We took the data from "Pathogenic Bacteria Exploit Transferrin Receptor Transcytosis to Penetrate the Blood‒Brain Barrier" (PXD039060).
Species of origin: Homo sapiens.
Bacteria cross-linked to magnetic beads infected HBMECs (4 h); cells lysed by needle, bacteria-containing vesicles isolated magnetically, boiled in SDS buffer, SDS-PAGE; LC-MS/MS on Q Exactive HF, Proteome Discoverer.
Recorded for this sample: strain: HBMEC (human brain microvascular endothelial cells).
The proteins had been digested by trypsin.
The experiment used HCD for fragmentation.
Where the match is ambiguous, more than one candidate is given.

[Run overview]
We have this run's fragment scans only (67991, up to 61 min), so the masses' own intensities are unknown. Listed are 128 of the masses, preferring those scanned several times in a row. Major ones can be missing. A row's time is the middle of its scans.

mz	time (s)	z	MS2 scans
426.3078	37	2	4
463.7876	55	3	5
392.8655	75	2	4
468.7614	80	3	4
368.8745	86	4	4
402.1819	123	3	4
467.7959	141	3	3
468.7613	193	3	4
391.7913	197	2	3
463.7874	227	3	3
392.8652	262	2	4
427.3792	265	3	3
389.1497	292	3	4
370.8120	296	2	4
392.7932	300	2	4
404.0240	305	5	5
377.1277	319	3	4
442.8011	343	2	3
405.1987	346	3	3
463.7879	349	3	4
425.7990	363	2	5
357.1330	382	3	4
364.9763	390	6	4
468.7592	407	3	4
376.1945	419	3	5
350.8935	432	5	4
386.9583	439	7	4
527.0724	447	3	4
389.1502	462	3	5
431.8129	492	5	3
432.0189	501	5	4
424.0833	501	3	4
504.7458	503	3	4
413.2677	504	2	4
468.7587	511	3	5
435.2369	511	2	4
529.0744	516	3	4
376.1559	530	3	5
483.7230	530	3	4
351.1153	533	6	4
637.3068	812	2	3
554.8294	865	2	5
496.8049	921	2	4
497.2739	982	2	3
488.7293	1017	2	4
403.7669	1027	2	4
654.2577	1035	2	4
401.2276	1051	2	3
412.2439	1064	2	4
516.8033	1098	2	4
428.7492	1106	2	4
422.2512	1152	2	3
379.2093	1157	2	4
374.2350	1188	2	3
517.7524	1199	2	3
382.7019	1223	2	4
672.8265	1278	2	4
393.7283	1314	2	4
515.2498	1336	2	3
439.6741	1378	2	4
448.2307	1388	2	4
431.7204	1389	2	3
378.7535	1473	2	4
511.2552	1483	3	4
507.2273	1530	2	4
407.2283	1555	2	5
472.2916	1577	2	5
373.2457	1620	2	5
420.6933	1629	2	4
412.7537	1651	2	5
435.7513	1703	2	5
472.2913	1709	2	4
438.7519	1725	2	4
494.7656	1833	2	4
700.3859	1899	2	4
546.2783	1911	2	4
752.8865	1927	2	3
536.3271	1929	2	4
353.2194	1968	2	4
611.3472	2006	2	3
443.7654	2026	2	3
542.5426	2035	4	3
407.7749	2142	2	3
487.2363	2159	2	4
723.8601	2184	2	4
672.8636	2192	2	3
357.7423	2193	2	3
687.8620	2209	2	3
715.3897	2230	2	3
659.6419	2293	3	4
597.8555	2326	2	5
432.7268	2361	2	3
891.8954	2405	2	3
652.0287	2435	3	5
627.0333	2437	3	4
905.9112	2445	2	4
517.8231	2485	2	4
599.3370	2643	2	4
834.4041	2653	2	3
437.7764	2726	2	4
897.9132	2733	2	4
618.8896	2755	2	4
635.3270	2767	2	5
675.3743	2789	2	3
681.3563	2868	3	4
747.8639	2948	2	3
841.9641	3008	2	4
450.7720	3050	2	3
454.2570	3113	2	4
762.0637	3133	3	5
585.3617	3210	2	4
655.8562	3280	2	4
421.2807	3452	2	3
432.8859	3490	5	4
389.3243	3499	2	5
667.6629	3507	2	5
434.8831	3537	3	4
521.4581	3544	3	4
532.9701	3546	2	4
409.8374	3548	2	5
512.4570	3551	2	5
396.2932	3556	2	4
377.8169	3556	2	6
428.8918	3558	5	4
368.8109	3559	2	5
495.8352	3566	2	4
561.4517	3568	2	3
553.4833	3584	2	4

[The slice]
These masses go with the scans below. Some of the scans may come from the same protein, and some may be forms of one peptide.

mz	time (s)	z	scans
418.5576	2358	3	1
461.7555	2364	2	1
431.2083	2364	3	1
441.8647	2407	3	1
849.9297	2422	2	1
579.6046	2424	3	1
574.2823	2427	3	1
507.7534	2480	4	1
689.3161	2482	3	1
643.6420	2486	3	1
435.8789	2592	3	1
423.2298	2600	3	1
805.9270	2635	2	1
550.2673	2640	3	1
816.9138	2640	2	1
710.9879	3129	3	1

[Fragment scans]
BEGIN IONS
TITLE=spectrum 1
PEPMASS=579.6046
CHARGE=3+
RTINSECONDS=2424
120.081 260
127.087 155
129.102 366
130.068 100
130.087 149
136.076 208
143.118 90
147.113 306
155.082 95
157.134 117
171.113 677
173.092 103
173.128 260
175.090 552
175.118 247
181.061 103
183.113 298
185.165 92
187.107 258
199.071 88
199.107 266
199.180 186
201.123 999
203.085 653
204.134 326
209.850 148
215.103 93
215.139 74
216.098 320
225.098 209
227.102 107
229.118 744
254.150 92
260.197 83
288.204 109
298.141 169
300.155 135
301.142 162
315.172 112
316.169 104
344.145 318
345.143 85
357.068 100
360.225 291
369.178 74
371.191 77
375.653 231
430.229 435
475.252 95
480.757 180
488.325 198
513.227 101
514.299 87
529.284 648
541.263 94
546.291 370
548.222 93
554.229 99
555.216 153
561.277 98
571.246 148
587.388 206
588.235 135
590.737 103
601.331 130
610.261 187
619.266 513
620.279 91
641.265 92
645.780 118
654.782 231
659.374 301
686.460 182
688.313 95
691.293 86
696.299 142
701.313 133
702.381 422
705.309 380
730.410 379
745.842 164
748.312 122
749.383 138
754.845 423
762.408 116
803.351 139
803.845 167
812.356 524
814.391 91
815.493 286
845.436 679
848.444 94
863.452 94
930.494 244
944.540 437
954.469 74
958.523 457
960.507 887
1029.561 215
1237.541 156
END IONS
Marked peaks:
y1 +K 147.113
y2 +G 204.134
y4 +PE 430.229
y6 +EE 688.313
y11++ 619.266
y12++ +A 654.782
y13++ +T 705.309
y14++ +V 754.845
y15++ +D 812.356
b2 +ID 229.118
y1-H2O 129.102
y1-NH3 130.087
y2-NH3 187.107
y5-H2O 541.263
y11-H2O++ 610.261
y12-H2O++ 645.780
y13-H2O++ 696.299
y14-H2O++ 745.842
y15-H2O++ 803.351
y15-NH3++ 803.845
a2 201.123
Call: IDVTAPDVSIEEPEGK with a calcium ion in place of two protons (+37.947 Da) (unlocalised) (90%)

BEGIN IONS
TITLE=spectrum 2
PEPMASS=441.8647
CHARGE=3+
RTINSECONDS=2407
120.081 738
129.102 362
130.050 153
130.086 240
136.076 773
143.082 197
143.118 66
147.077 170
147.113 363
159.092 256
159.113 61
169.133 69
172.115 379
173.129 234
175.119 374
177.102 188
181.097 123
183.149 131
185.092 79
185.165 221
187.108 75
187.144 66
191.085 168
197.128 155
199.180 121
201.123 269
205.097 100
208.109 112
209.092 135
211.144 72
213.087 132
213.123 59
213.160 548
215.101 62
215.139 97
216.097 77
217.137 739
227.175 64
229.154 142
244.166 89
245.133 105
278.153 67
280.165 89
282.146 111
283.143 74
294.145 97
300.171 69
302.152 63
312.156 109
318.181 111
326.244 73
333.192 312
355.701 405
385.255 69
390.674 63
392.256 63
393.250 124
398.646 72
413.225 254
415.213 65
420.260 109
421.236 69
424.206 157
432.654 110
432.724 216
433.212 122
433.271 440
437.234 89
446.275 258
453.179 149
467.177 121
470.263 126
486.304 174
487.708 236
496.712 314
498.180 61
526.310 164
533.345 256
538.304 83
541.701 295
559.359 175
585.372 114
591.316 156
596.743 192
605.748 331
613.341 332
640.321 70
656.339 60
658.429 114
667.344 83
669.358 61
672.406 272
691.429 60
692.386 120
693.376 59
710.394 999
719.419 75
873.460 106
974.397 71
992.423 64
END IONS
Marked peaks:
y1 +K 147.113
y2 +M 278.153
y3 +H 415.213
y3++ 208.109
y6++ +VD[+37.9469]L 390.674
y8 +PD 992.423
y8++ 496.712
y10++ +SM 605.748
b2 +IS 201.123
y1-H2O 129.102
y1-NH3 130.086
y8-H2O++ 487.708
y10-H2O++ 596.743
a2 173.129
Call: ISMPDVDLHMK plus a calcium ion in place of two protons (+37.947 Da), site not determined (40%)

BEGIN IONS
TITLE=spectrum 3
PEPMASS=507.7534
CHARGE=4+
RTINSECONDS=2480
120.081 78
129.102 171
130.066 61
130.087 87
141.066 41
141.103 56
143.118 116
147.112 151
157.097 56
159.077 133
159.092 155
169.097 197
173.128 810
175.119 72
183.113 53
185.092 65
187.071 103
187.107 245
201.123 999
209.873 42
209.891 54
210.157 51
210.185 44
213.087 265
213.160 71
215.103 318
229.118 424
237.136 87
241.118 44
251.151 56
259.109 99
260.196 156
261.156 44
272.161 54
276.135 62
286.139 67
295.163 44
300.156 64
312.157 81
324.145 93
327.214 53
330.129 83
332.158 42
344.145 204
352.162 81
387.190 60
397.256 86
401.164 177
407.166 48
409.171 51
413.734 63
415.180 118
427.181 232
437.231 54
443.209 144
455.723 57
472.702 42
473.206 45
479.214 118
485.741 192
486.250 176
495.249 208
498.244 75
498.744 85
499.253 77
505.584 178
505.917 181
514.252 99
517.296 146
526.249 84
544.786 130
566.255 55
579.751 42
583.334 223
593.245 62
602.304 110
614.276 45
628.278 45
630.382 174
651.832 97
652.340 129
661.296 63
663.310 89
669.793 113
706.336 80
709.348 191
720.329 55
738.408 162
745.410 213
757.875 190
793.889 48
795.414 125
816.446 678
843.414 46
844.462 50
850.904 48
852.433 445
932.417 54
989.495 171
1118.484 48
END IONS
Marked peaks:
y1 +K 147.112
y2 +L 260.196
y3 +H 397.256
y4 +W 583.334
y6 +PD 795.414
y7 +G 852.433
y8 +H 989.495
y8++ 495.249
y9++ +V 544.786
y10++ +D 602.304
y11++ +V 651.832
y12++ +D 709.348
y13++ +P 757.875
y13+++ 505.584
y15++ +DA 850.904
b2 +VD 215.103
b4 +ID 443.209
b5 +A 514.252
y1-H2O 129.102
y1-NH3 130.087
y8-H2O++ 486.250
a2 187.107
internal-IDA 300.156
internal-PDV 312.157
internal-DVD 330.129
internal-DID 344.145
internal-DVH 352.162
internal-HGPD 407.166
internal-DIDA 415.180
internal-PDVD 427.181
internal-WHL 437.231
internal-PDVDV 526.249
internal-PDVDVH 663.310
immonium W 159.092
y13+++ M+1 505.917
y11++ M+1 652.340
Call: VDIDAPDVDVHGPDWHLK (99%)

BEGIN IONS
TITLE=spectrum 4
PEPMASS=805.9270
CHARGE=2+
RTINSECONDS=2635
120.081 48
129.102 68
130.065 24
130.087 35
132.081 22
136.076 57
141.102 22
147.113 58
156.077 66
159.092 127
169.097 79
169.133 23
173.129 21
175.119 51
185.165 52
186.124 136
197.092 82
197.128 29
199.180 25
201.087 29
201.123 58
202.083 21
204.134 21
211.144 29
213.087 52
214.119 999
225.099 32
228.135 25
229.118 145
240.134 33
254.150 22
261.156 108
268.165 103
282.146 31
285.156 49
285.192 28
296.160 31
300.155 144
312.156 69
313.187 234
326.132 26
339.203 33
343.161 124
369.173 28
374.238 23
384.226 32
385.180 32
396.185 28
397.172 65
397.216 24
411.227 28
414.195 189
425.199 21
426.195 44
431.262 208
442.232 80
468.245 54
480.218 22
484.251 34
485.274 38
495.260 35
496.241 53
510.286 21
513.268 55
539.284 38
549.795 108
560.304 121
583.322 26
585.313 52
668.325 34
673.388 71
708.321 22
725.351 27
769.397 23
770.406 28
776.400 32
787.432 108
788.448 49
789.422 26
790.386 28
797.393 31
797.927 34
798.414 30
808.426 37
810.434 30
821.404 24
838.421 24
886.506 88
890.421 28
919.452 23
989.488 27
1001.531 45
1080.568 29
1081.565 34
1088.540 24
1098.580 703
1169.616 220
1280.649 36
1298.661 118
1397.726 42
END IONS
Marked peaks:
y1 +K 147.113
y2 +G 204.134
y3 +G 261.156
y4 +L 374.238
y5 +G 431.262
y6 +E 560.304
y7 +L 673.388
y8 +N 787.432
y9 +V 886.506
y10 +D 1001.531
y11 +P 1098.580
y11++ 549.795
y12 +A 1169.616
y12++ 585.313
y13 +E 1298.661
y14 +V 1397.726
b2 +VN 214.119
b3 +V 313.187
b4 +E 442.232
b5 +A 513.268
b7 +PD 725.351
y1-H2O 129.102
y1-NH3 130.087
y8-NH3 770.406
y11-H2O 1080.568
y13-H2O 1280.649
b2-NH3 197.092
b3-NH3 296.160
b4-NH3 425.199
b5-H2O 495.260
b5-NH3 496.241
b7-NH3 708.321
a2 186.124
a3 285.192
a5 485.274
internal-AP-CO 141.102
internal-AP 169.097
internal-EA 201.087
internal-VE-CO 201.123
internal-PD 213.087
internal-NL 228.135
internal-VE 229.118
internal-VEA-H2O 282.146
internal-GLGG 285.156
internal-VEA 300.155
internal-PDV 312.156
internal-NVE 343.161
internal-PDVNL 539.284
internal-PDVNLE 668.325
y11-H2O M+1 1081.565
Call: VNVEAPDVNLEGLGGK (99%)

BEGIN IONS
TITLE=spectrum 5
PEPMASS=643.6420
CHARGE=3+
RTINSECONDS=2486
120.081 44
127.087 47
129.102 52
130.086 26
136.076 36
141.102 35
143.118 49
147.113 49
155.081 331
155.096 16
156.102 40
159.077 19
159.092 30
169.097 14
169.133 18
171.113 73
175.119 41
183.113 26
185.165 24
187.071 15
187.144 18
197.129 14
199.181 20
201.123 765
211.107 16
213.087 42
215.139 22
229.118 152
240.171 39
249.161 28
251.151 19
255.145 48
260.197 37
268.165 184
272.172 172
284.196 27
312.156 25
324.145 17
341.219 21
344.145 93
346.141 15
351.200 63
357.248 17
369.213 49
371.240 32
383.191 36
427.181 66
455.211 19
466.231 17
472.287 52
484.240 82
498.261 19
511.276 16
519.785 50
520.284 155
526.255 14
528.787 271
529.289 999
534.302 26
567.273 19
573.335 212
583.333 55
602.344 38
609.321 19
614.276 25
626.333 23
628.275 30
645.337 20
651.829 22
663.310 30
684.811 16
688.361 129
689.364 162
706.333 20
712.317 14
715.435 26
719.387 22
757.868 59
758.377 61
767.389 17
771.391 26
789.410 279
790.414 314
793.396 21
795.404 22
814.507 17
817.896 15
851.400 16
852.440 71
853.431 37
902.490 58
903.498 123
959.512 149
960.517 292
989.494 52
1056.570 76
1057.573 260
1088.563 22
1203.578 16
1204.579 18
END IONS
Against scan 3, the neutral mass is about 99.08 Da lighter. Shared peaks include that scan's y1, y2, y4, y6, y7, y8, y11++ and y13++.
Marked peaks:
y1 +K 147.113
y2 +L 260.197
y4 +WH 583.333
y6 +PD 795.404
y7 +G 852.440
y8 +H 989.494
y9 +V 1088.563
y10 +D 1203.578
y11++ +V 651.829
y13++ +PD 757.868
y14++ +A 793.396
b2 +DI 229.118
b3 +D 344.145
y1-H2O 129.102
y1-NH3 130.086
b2-H2O 211.107
a2 201.123
immonium W 159.092
y10 M+1 1204.579
Call: DIDAPDVDVHGPDWHLK (99%)

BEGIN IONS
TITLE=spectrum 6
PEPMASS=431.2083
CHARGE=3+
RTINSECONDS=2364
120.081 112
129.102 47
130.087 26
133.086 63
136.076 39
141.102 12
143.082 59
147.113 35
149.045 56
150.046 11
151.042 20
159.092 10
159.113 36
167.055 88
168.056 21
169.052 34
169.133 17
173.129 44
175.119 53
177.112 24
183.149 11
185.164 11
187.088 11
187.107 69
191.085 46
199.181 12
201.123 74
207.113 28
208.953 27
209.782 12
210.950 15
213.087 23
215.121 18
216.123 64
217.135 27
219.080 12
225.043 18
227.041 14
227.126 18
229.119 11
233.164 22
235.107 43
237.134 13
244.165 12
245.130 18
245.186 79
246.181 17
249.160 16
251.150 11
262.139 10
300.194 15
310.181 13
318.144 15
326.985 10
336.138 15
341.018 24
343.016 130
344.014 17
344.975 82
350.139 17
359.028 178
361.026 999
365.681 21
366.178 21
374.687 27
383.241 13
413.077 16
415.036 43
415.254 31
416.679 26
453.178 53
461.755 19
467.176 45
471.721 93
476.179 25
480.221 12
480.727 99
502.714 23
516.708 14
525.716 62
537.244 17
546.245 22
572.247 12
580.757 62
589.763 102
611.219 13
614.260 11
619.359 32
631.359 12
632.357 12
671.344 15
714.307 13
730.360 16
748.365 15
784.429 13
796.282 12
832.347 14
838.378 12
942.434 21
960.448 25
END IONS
Marked peaks:
y1 +K 147.113
y2 +V 246.181
y3 +H 383.241
y6 +VD[+37.9469]L 748.365
y6++ 374.687
y8 +PD 960.448
y8++ 480.727
y9++ +M 546.245
y10++ +S 589.763
b2 +IS 201.123
b7 796.282
y1-H2O 129.102
y1-NH3 130.087
y6-H2O 730.360
y6-H2O++ 365.681
y8-H2O 942.434
y8-H2O++ 471.721
y9-H2O++ 537.244
y10-H2O++ 580.757
a2 173.129
Call: ISMPDVDLHVK plus a calcium ion in place of two protons (+37.947 Da), site not determined (90%)

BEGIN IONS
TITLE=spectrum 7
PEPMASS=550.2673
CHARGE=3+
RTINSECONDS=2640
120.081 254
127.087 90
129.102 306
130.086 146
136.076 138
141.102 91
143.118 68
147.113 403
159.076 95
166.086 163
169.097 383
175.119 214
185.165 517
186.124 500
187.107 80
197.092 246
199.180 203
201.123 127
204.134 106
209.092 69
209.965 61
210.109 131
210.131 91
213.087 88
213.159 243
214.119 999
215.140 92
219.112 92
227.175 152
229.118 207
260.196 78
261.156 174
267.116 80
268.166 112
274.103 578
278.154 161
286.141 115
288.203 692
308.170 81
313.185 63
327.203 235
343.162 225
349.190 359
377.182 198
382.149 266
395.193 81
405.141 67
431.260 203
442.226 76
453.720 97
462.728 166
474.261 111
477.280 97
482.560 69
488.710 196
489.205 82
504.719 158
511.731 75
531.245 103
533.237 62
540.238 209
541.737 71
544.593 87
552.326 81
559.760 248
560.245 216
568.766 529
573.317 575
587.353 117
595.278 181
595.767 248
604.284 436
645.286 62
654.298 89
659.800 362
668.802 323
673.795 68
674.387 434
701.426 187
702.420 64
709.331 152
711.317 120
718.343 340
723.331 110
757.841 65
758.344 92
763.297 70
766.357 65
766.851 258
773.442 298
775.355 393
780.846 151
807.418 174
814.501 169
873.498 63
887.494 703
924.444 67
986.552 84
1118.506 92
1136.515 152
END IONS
Relative to scan 4, this peptide measures about 37.94 Da heavier. Shared peaks include that scan's b2, b3, b4, y1, y2, y3 and y5. Moved by the same mass, divided by the ion's charge: that scan's b7 to 763.297, y11 to 1136.515, y11++ to 568.766, y12++ to 604.284.
Marked peaks:
y1 +K 147.113
y2 +G 204.134
y3 +G 261.156
y5 +GL 431.260
y11 1136.515
y11++ 568.766
y12++ +A 604.284
y13++ +E 668.802
y14++ +V 718.343
y15++ +N 775.355
b2 +VN 214.119
b3 +V 313.185
b4 +E 442.226
b7 +APD[+37.9469] 763.297
y1-H2O 129.102
y1-NH3 130.086
y2-NH3 187.107
y10-NH3++ 511.731
y11-H2O 1118.506
y11-H2O++ 559.760
y11-NH3++ 560.245
y12-H2O++ 595.278
y12-NH3++ 595.767
y13-H2O++ 659.800
y14-H2O++ 709.331
y15-H2O++ 766.357
y15-NH3++ 766.851
b2-NH3 197.092
a2 186.124
p-NH3+++ 544.593
internal-VNL 327.203
internal-NVE 343.162
Call: VNVEAPDVNLEGLGGK plus a calcium ion in place of two protons (+37.947 Da), site not determined (90%)

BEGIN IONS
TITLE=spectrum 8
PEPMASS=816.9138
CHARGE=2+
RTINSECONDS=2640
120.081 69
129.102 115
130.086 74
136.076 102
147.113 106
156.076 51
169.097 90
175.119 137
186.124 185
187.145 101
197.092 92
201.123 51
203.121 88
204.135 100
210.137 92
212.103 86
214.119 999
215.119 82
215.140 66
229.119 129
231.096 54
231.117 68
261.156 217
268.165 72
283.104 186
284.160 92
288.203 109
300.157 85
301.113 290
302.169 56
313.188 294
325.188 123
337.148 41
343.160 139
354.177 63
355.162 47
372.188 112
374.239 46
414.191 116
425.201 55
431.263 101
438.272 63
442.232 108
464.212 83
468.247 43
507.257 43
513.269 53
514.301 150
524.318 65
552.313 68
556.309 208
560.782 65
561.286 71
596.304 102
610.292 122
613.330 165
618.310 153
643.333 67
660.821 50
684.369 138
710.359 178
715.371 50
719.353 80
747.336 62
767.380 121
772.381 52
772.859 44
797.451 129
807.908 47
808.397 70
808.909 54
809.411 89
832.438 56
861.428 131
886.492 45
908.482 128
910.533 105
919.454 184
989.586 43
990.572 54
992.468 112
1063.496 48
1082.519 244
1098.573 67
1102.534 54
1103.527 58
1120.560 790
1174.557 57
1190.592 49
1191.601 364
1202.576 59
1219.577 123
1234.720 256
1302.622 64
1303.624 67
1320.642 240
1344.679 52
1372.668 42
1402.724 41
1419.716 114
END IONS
Compared with scan 4, the neutral mass is about 21.97 Da heavier. Recurring here: that scan's b4, b5, y1, y2, y3, y4, y5 and y9. Moved by the same mass, divided by the ion's charge: that scan's b7 to 747.336, y11 to 1120.560, y11++ to 560.782, y12 to 1191.601, y12++ to 596.304.
Marked peaks:
y1 +K 147.113
y2 +G 204.135
y3 +G 261.156
y4 +L 374.239
y5 +G 431.263
y9 886.492
y11 +PD[+21.9819] 1120.560
y11++ 560.782
y12 +A 1191.601
y12++ 596.304
y13 +E 1320.642
y13++ 660.821
y14 +V 1419.716
y14++ 710.359
y15++ +N 767.380
b2 +VN 214.119
b3 +V 313.188
b4 +E 442.232
b5 +A 513.269
b7 +PD[+21.9819] 747.336
b11 1202.576
b13 +GL 1372.668
y1-H2O 129.102
y1-NH3 130.086
y11-H2O 1102.534
y11-NH3 1103.527
y12-NH3 1174.557
y13-H2O 1302.622
y13-NH3 1303.624
b2-NH3 197.092
b4-NH3 425.201
a2 186.124
a13 1344.679
p-H2O++ 807.908
p-NH3++ 808.397
internal-AP 169.097
internal-VE-CO 201.123
internal-VE 229.119
internal-VEA 300.157
internal-NVE 343.160
internal-D[+21.9819]VNL 464.212
b2 M+1 215.119
y11++ M+1 561.286
Call: VNVEAPDVNLEGLGGK with a sodium ion in place of a proton (+21.982 Da); the site is not settled (90%)

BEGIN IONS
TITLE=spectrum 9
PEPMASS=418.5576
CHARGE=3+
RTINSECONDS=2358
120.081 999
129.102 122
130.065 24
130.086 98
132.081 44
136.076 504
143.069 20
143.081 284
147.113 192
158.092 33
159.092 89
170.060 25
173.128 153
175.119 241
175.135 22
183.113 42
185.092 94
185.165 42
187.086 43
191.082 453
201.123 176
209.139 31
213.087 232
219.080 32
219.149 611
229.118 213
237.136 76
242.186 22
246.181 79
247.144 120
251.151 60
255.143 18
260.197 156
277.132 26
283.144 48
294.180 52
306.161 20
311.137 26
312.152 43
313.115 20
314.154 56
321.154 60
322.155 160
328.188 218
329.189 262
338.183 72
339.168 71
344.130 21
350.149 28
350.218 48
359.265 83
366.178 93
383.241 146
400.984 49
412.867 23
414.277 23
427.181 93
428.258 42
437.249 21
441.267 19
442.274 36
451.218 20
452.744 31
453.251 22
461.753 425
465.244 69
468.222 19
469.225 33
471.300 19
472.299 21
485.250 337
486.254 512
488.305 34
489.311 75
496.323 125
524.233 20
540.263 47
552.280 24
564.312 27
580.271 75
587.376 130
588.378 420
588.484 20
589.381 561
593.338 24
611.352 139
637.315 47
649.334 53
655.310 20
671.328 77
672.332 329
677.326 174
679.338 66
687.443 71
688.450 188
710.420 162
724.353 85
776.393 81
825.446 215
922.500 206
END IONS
Against scan 6, this peptide measures about 37.95 Da lighter. Shared peaks include scan 6's b2, y1, y2 and y3. Shifted by that mass, divided by the ion's charge: scan 6's y6 to 710.420, y8 to 922.500, y8++ to 461.753.
Marked peaks:
y1 +K 147.113
y2 +V 246.181
y3 +H 383.241
y4 +L 496.323
y5 +D 611.352
y6 +V 710.420
y7 +D 825.446
y8 +P 922.500
y8++ 461.753
b2 +IS 201.123
y1-H2O 129.102
y1-NH3 130.086
y5-H2O 593.338
y8-H2O++ 452.744
b2-H2O 183.113
b3-H2O 314.154
a2 173.128
Call: ISMPDVDLHVK (99%)

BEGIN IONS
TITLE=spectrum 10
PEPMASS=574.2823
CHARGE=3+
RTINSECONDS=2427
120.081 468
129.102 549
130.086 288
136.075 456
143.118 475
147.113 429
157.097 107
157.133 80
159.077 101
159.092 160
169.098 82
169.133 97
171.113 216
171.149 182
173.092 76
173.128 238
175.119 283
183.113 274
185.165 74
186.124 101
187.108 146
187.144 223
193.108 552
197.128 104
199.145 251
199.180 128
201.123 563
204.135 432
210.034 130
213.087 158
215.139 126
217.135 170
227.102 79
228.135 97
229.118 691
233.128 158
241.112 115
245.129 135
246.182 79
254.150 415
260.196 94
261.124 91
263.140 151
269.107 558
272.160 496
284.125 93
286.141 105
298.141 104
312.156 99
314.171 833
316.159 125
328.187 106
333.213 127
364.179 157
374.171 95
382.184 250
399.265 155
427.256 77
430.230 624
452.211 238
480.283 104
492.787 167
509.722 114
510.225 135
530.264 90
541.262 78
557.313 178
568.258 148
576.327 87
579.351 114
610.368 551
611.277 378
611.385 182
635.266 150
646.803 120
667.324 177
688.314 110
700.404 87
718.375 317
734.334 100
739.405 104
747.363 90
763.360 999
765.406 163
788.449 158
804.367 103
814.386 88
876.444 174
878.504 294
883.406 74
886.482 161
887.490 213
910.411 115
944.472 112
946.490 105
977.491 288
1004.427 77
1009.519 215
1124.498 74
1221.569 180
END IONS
Against scan 1, the neutral mass is about 15.97 Da lighter. The peaks in common include scan 1's b2, y1, y2, y4 and y6. Moved by the same mass, divided by the ion's charge: that scan's y12++ to 646.803, y15++ to 804.367.
Marked peaks:
y1 +K 147.113
y2 +G 204.135
y4 +PE 430.230
y6 +EE 688.314
y10 1124.498
y11 +P 1221.569
y12++ +A 646.803
y15++ +DVT 804.367
b2 +ID 229.118
b3 +V 328.187
b7 734.334
y1-H2O 129.102
y1-NH3 130.086
y2-H2O 186.124
y2-NH3 187.108
y5-H2O 541.262
a2 201.123
internal-VTA-H2O 254.150
internal-VTA 272.160
internal-PEG 284.125
Call: IDVTAPDVSIEEPEGK and a sodium ion in place of a proton (+21.982 Da), position not fixed by the fragments (90%)

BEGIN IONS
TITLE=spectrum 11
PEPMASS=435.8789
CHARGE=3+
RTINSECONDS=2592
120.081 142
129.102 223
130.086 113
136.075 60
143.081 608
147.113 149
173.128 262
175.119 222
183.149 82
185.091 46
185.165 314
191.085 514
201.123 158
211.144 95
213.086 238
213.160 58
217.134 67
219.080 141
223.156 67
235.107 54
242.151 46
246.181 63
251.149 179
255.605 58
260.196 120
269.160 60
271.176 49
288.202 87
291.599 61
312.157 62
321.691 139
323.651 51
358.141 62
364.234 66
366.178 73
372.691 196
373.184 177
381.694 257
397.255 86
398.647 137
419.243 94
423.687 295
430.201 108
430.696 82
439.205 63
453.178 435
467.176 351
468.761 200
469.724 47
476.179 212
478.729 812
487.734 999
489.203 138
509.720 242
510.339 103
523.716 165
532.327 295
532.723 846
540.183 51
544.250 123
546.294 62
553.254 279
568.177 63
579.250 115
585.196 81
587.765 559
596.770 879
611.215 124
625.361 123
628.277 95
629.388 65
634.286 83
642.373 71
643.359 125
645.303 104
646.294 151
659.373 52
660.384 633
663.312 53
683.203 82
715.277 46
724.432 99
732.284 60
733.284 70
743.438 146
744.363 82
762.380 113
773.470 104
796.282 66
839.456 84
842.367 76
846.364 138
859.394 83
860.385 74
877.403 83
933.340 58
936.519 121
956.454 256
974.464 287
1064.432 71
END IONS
Marked peaks:
y1 +K 147.113
y2 +L 260.196
y3 +H 397.255
y4 +L 510.339
y5 +D[+37.9469] 663.312
y6 +V 762.380
y6++ 381.694
y7 +D 877.403
y7++ 439.205
y8 +P 974.464
y8++ 487.734
y9++ +M 553.254
y10++ +S 596.770
b2 +IS 201.123
b7 796.282
b9++ +LH 523.716
y1-H2O 129.102
y1-NH3 130.086
y5-H2O 645.303
y6-H2O 744.363
y6-H2O++ 372.691
y6-NH3++ 373.184
y7-H2O 859.394
y7-NH3 860.385
y7-NH3++ 430.696
y8-H2O 956.454
y8-H2O++ 478.729
y10-H2O++ 587.765
a2 173.128
p-NH3+++ 430.201
internal-PD-CO 185.091
internal-SM-CO 191.085
internal-PD 213.086
internal-SM 219.080
internal-LH-CO 223.156
internal-LH 251.149
internal-PDV 312.157
internal-LHL 364.234
Call: ISMPDVDLHLK plus a calcium ion in place of two protons (+37.947 Da), site not determined (90%)

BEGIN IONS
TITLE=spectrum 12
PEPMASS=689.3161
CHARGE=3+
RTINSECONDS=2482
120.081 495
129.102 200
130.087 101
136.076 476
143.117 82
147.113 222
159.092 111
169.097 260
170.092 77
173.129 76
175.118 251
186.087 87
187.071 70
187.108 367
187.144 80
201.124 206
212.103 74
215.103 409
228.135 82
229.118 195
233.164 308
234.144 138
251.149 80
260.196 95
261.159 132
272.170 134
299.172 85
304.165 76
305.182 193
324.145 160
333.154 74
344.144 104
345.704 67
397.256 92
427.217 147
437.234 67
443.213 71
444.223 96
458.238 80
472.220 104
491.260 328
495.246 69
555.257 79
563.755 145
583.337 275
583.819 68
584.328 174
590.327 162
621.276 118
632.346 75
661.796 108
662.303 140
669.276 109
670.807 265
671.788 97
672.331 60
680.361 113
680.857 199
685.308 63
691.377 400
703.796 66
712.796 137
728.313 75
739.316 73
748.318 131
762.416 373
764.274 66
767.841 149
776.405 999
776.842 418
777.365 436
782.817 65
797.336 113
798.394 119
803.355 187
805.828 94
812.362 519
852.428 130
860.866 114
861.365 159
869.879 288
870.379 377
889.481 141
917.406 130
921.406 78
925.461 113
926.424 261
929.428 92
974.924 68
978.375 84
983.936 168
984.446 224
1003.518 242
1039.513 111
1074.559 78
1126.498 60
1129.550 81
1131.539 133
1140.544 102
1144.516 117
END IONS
Against scan 3, this peptide measures about 37.94 Da heavier. The peaks in common include scan 3's b2, b4, y1, y2, y3 and y4. Shifted by that mass, divided by the ion's charge: that scan's y9++ to 563.755, y10++ to 621.276, y11++ to 670.807, y12++ to 728.313, y13++ to 776.842.
Marked peaks:
y1 +K 147.113
y2 +L 260.196
y3 +H 397.256
y4 +W 583.337
y9 1126.498
y9++ 563.755
y10++ +D 621.276
y11++ +V 670.807
y12++ +D 728.313
y13++ +P 776.842
y14++ +A 812.362
y15++ +D 869.879
y16++ +I 926.424
y17++ +D 983.936
b2 +VD 215.103
b4 +ID 443.213
b10 1039.513
y1-H2O 129.102
y1-NH3 130.087
y11-H2O++ 661.796
y11-NH3++ 662.303
y13-H2O++ 767.841
y14-H2O++ 803.355
y15-H2O++ 860.866
y15-NH3++ 861.365
y16-H2O++ 917.406
y17-H2O++ 974.924
a2 187.108
internal-DID 344.144
immonium W 159.092
y15++ M+1 870.379
y17++ M+1 984.446
Call: VDIDAPDVDVHGPDWHLK with a calcium ion in place of two protons (+37.947 Da); the site is not settled (90%)

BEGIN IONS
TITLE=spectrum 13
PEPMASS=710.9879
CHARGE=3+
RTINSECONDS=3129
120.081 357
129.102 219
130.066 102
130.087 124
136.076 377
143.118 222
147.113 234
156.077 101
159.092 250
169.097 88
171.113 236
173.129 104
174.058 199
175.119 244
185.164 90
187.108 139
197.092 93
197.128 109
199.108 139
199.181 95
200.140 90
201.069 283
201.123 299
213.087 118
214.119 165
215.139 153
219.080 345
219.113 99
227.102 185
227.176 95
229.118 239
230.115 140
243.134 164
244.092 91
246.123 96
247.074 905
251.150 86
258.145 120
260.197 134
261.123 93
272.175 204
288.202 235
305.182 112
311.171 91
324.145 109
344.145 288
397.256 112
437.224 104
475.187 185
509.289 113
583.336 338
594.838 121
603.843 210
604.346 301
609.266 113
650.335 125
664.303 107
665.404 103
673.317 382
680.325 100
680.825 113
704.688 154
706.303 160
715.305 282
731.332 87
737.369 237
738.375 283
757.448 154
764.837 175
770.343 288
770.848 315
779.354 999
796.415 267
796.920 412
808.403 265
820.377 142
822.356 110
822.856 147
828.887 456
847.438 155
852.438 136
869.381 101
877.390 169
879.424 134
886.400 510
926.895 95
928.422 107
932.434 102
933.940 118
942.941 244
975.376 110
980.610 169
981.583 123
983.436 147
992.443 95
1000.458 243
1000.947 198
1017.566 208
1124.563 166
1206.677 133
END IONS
Marked peaks:
y1 +K 147.113
y2 +L 260.197
y3 +H 397.256
y4 +W 583.336
y7 +GPD 852.438
y11++ 673.317
y13++ +PD 779.354
y14++ +V 828.887
y15++ +D 886.400
y16++ +I 942.941
y17++ +D 1000.458
b2 +MD 247.074
b4 +ID 475.187
y1-H2O 129.102
y1-NH3 130.087
y11-H2O++ 664.303
y13-H2O++ 770.343
y13-NH3++ 770.848
y14-NH3++ 820.377
y15-H2O++ 877.390
y16-H2O++ 933.940
a2 219.080
internal-DID 344.145
immonium W 159.092
Call: MDIDVPDVEVQGPDWHLK and a calcium ion in place of two protons (+37.947 Da), position not fixed by the fragments (90%)

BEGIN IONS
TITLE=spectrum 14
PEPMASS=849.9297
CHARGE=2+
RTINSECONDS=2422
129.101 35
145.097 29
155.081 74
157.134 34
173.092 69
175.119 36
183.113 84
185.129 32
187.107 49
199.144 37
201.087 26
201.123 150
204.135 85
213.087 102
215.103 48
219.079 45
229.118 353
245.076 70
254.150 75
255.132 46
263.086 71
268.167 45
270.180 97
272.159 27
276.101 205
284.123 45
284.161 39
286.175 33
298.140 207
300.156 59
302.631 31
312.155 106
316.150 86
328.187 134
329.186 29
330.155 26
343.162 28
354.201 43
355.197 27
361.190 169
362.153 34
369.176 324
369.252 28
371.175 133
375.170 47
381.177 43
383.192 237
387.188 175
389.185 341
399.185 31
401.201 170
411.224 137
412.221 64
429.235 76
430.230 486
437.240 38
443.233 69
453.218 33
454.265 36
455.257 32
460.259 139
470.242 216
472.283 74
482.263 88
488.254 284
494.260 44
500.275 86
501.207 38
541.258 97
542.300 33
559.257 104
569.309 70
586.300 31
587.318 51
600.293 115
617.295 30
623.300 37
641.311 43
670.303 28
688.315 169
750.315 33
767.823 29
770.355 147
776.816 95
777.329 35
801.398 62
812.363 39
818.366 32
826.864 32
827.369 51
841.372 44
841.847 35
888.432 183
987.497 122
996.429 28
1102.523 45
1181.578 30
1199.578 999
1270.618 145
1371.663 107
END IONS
Against scan 10, this peptide measures about 21.98 Da lighter. The peaks in common include that scan's b2, b3, y2, y4 and y6. Shifted by that mass: that scan's y10 to 1102.523, y11 to 1199.578.
Marked peaks:
y2 +GK 204.135
y4 +PE 430.230
y6 +EE 688.315
y7 +I 801.398
y8 +S 888.432
y9 +V 987.497
y10 +D 1102.523
y11 +P 1199.578
y11++ 600.293
y12 +A 1270.618
y13 +T 1371.663
b2 +ID 229.118
b3 +V 328.187
b4 +T 429.235
b5 +A 500.275
y1-H2O 129.101
y2-NH3 187.107
y3-NH3 316.150
y4-H2O 412.221
y5-H2O 541.258
y6-H2O 670.303
y11-H2O 1181.578
b4-H2O 411.224
b5-H2O 482.263
a2 201.123
internal-TA-CO 145.097
internal-TA-H2O 155.081
internal-TA 173.092
internal-PD 213.087
internal-DV 215.103
internal-VTA-H2O 254.150
internal-VTA 272.159
internal-APD 284.123
internal-PDV 312.155
internal-APDV 383.192
internal-DVTA 387.188
internal-PDVS 399.185
internal-PDVSIE 641.311
Call: IDVTAPDVSIEEPEGK (99%)

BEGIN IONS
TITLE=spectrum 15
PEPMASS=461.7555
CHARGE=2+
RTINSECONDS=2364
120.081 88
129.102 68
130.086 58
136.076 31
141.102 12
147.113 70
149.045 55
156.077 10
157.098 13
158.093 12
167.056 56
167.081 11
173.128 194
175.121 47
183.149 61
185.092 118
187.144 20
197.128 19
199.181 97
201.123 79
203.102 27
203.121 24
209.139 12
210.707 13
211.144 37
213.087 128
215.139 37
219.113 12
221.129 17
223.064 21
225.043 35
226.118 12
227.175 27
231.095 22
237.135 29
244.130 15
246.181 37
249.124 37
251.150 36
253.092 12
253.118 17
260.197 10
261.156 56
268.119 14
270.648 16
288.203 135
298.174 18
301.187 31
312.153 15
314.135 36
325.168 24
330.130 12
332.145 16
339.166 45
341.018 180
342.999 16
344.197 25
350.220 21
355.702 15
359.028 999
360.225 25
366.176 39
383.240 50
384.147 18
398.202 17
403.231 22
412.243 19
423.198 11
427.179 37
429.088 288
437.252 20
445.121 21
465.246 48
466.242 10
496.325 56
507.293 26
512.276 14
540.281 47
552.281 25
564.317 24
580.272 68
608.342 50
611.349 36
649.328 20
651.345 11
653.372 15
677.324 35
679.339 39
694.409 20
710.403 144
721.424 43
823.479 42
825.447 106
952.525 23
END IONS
Against scan 9, the neutral mass is about 331.15 Da lighter. Shared peaks include that scan's y1, y2, y3, y4, y5 and y7.
Marked peaks:
y1 +K 147.113
y2 +V 246.181
y3 +H 383.240
y4 +L 496.325
y5 +D 611.349
y7 +DV 825.447
b2 +PD 213.087
b3 +V 312.153
b4 +D 427.179
b6 +LH 677.324
b6++ 339.166
y1-H2O 129.102
y1-NH3 130.086
a2 185.092
a6 649.328
Call: PDVDLHVK (99%)

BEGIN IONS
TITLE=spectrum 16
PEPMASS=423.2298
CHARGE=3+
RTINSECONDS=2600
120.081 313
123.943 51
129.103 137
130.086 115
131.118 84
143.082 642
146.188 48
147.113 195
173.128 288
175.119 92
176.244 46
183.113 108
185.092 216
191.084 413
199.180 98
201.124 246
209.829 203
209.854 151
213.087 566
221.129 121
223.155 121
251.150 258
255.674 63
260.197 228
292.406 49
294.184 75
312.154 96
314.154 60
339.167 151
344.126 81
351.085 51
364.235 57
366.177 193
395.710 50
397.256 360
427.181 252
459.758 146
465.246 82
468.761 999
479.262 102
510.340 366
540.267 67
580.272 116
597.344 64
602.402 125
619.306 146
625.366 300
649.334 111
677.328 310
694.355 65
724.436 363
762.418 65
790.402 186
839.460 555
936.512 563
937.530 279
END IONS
Relative to scan 11, the neutral mass is about 37.95 Da lighter. The peaks in common include that scan's b2, y1, y2, y3 and y4. Shifted by that mass, divided by the ion's charge: that scan's y5 to 625.366, y6 to 724.436, y7 to 839.460, y8 to 936.512, y8++ to 468.761.
Marked peaks:
y1 +K 147.113
y2 +L 260.197
y3 +H 397.256
y4 +L 510.340
y4++ 255.674
y5 +D 625.366
y6 +V 724.436
y7 +D 839.460
y8 +P 936.512
y8++ 468.761
b2 +IS 201.124
y1-H2O 129.103
y1-NH3 130.086
y8-H2O++ 459.758
b2-H2O 183.113
b3-H2O 314.154
a2 173.128
internal-PD-CO 185.092
internal-PD 213.087
internal-LH-CO 223.155
internal-LH 251.150
internal-PDV 312.154
internal-MPD 344.126
internal-LHL 364.235
internal-DLH 366.177
internal-PDVD 427.181
internal-VDLH 465.246
internal-DLHL 479.262
internal-PDVDL 540.267
internal-PDVDLH 677.328
Call: ISMPDVDLHLK (99%)

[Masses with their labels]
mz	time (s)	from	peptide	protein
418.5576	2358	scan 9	ISMPDVDLHVK	AHNAK
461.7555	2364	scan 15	PDVDLHVK	AHNAK
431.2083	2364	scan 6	ISMPDVDLHVK plus a calcium ion in place of two protons (+37.947 Da), site not determined	AHNAK
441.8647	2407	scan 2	ISMPDVDLHMK and a calcium ion in place of two protons (+37.947 Da), position not fixed by the fragments (only a guess)	AHNAK, if the peptide is right
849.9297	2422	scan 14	IDVTAPDVSIEEPEGK	AHNAK
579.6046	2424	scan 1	IDVTAPDVSIEEPEGK, carrying a calcium ion in place of two protons (+37.947 Da) at an undetermined site	AHNAK
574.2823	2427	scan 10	IDVTAPDVSIEEPEGK + a sodium ion in place of a proton (+21.982 Da) (site open)	AHNAK
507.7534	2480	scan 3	VDIDAPDVDVHGPDWHLK	AHNAK
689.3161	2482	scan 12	VDIDAPDVDVHGPDWHLK plus a calcium ion in place of two protons (+37.947 Da), site not determined	AHNAK
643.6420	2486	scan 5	DIDAPDVDVHGPDWHLK	AHNAK
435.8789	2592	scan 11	ISMPDVDLHLK + a calcium ion in place of two protons (+37.947 Da) (site open)	AHNAK
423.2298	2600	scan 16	ISMPDVDLHLK	AHNAK
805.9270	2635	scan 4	VNVEAPDVNLEGLGGK	AHNAK
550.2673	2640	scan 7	VNVEAPDVNLEGLGGK with a calcium ion in place of two protons (+37.947 Da); the site is not settled	AHNAK
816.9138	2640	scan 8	VNVEAPDVNLEGLGGK + a sodium ion in place of a proton (+21.982 Da) (site open)	AHNAK
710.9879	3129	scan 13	MDIDVPDVEVQGPDWHLK plus a calcium ion in place of two protons (+37.947 Da), site not determined	AHNAK

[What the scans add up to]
- Scans 1, 3, 4, 5, 6, 7, 8, 9, 10, 11, 12, 13, 14, 15 and 16: 8 peptides of Neuroblast differentiation-associated protein AHNAK (AHNAK, Q09666). These scans cover residues 664-679, 697-707, 731-748, 785-800, 818-828 and 859-876 of its 5890 residues. Scan 2 may belong here too.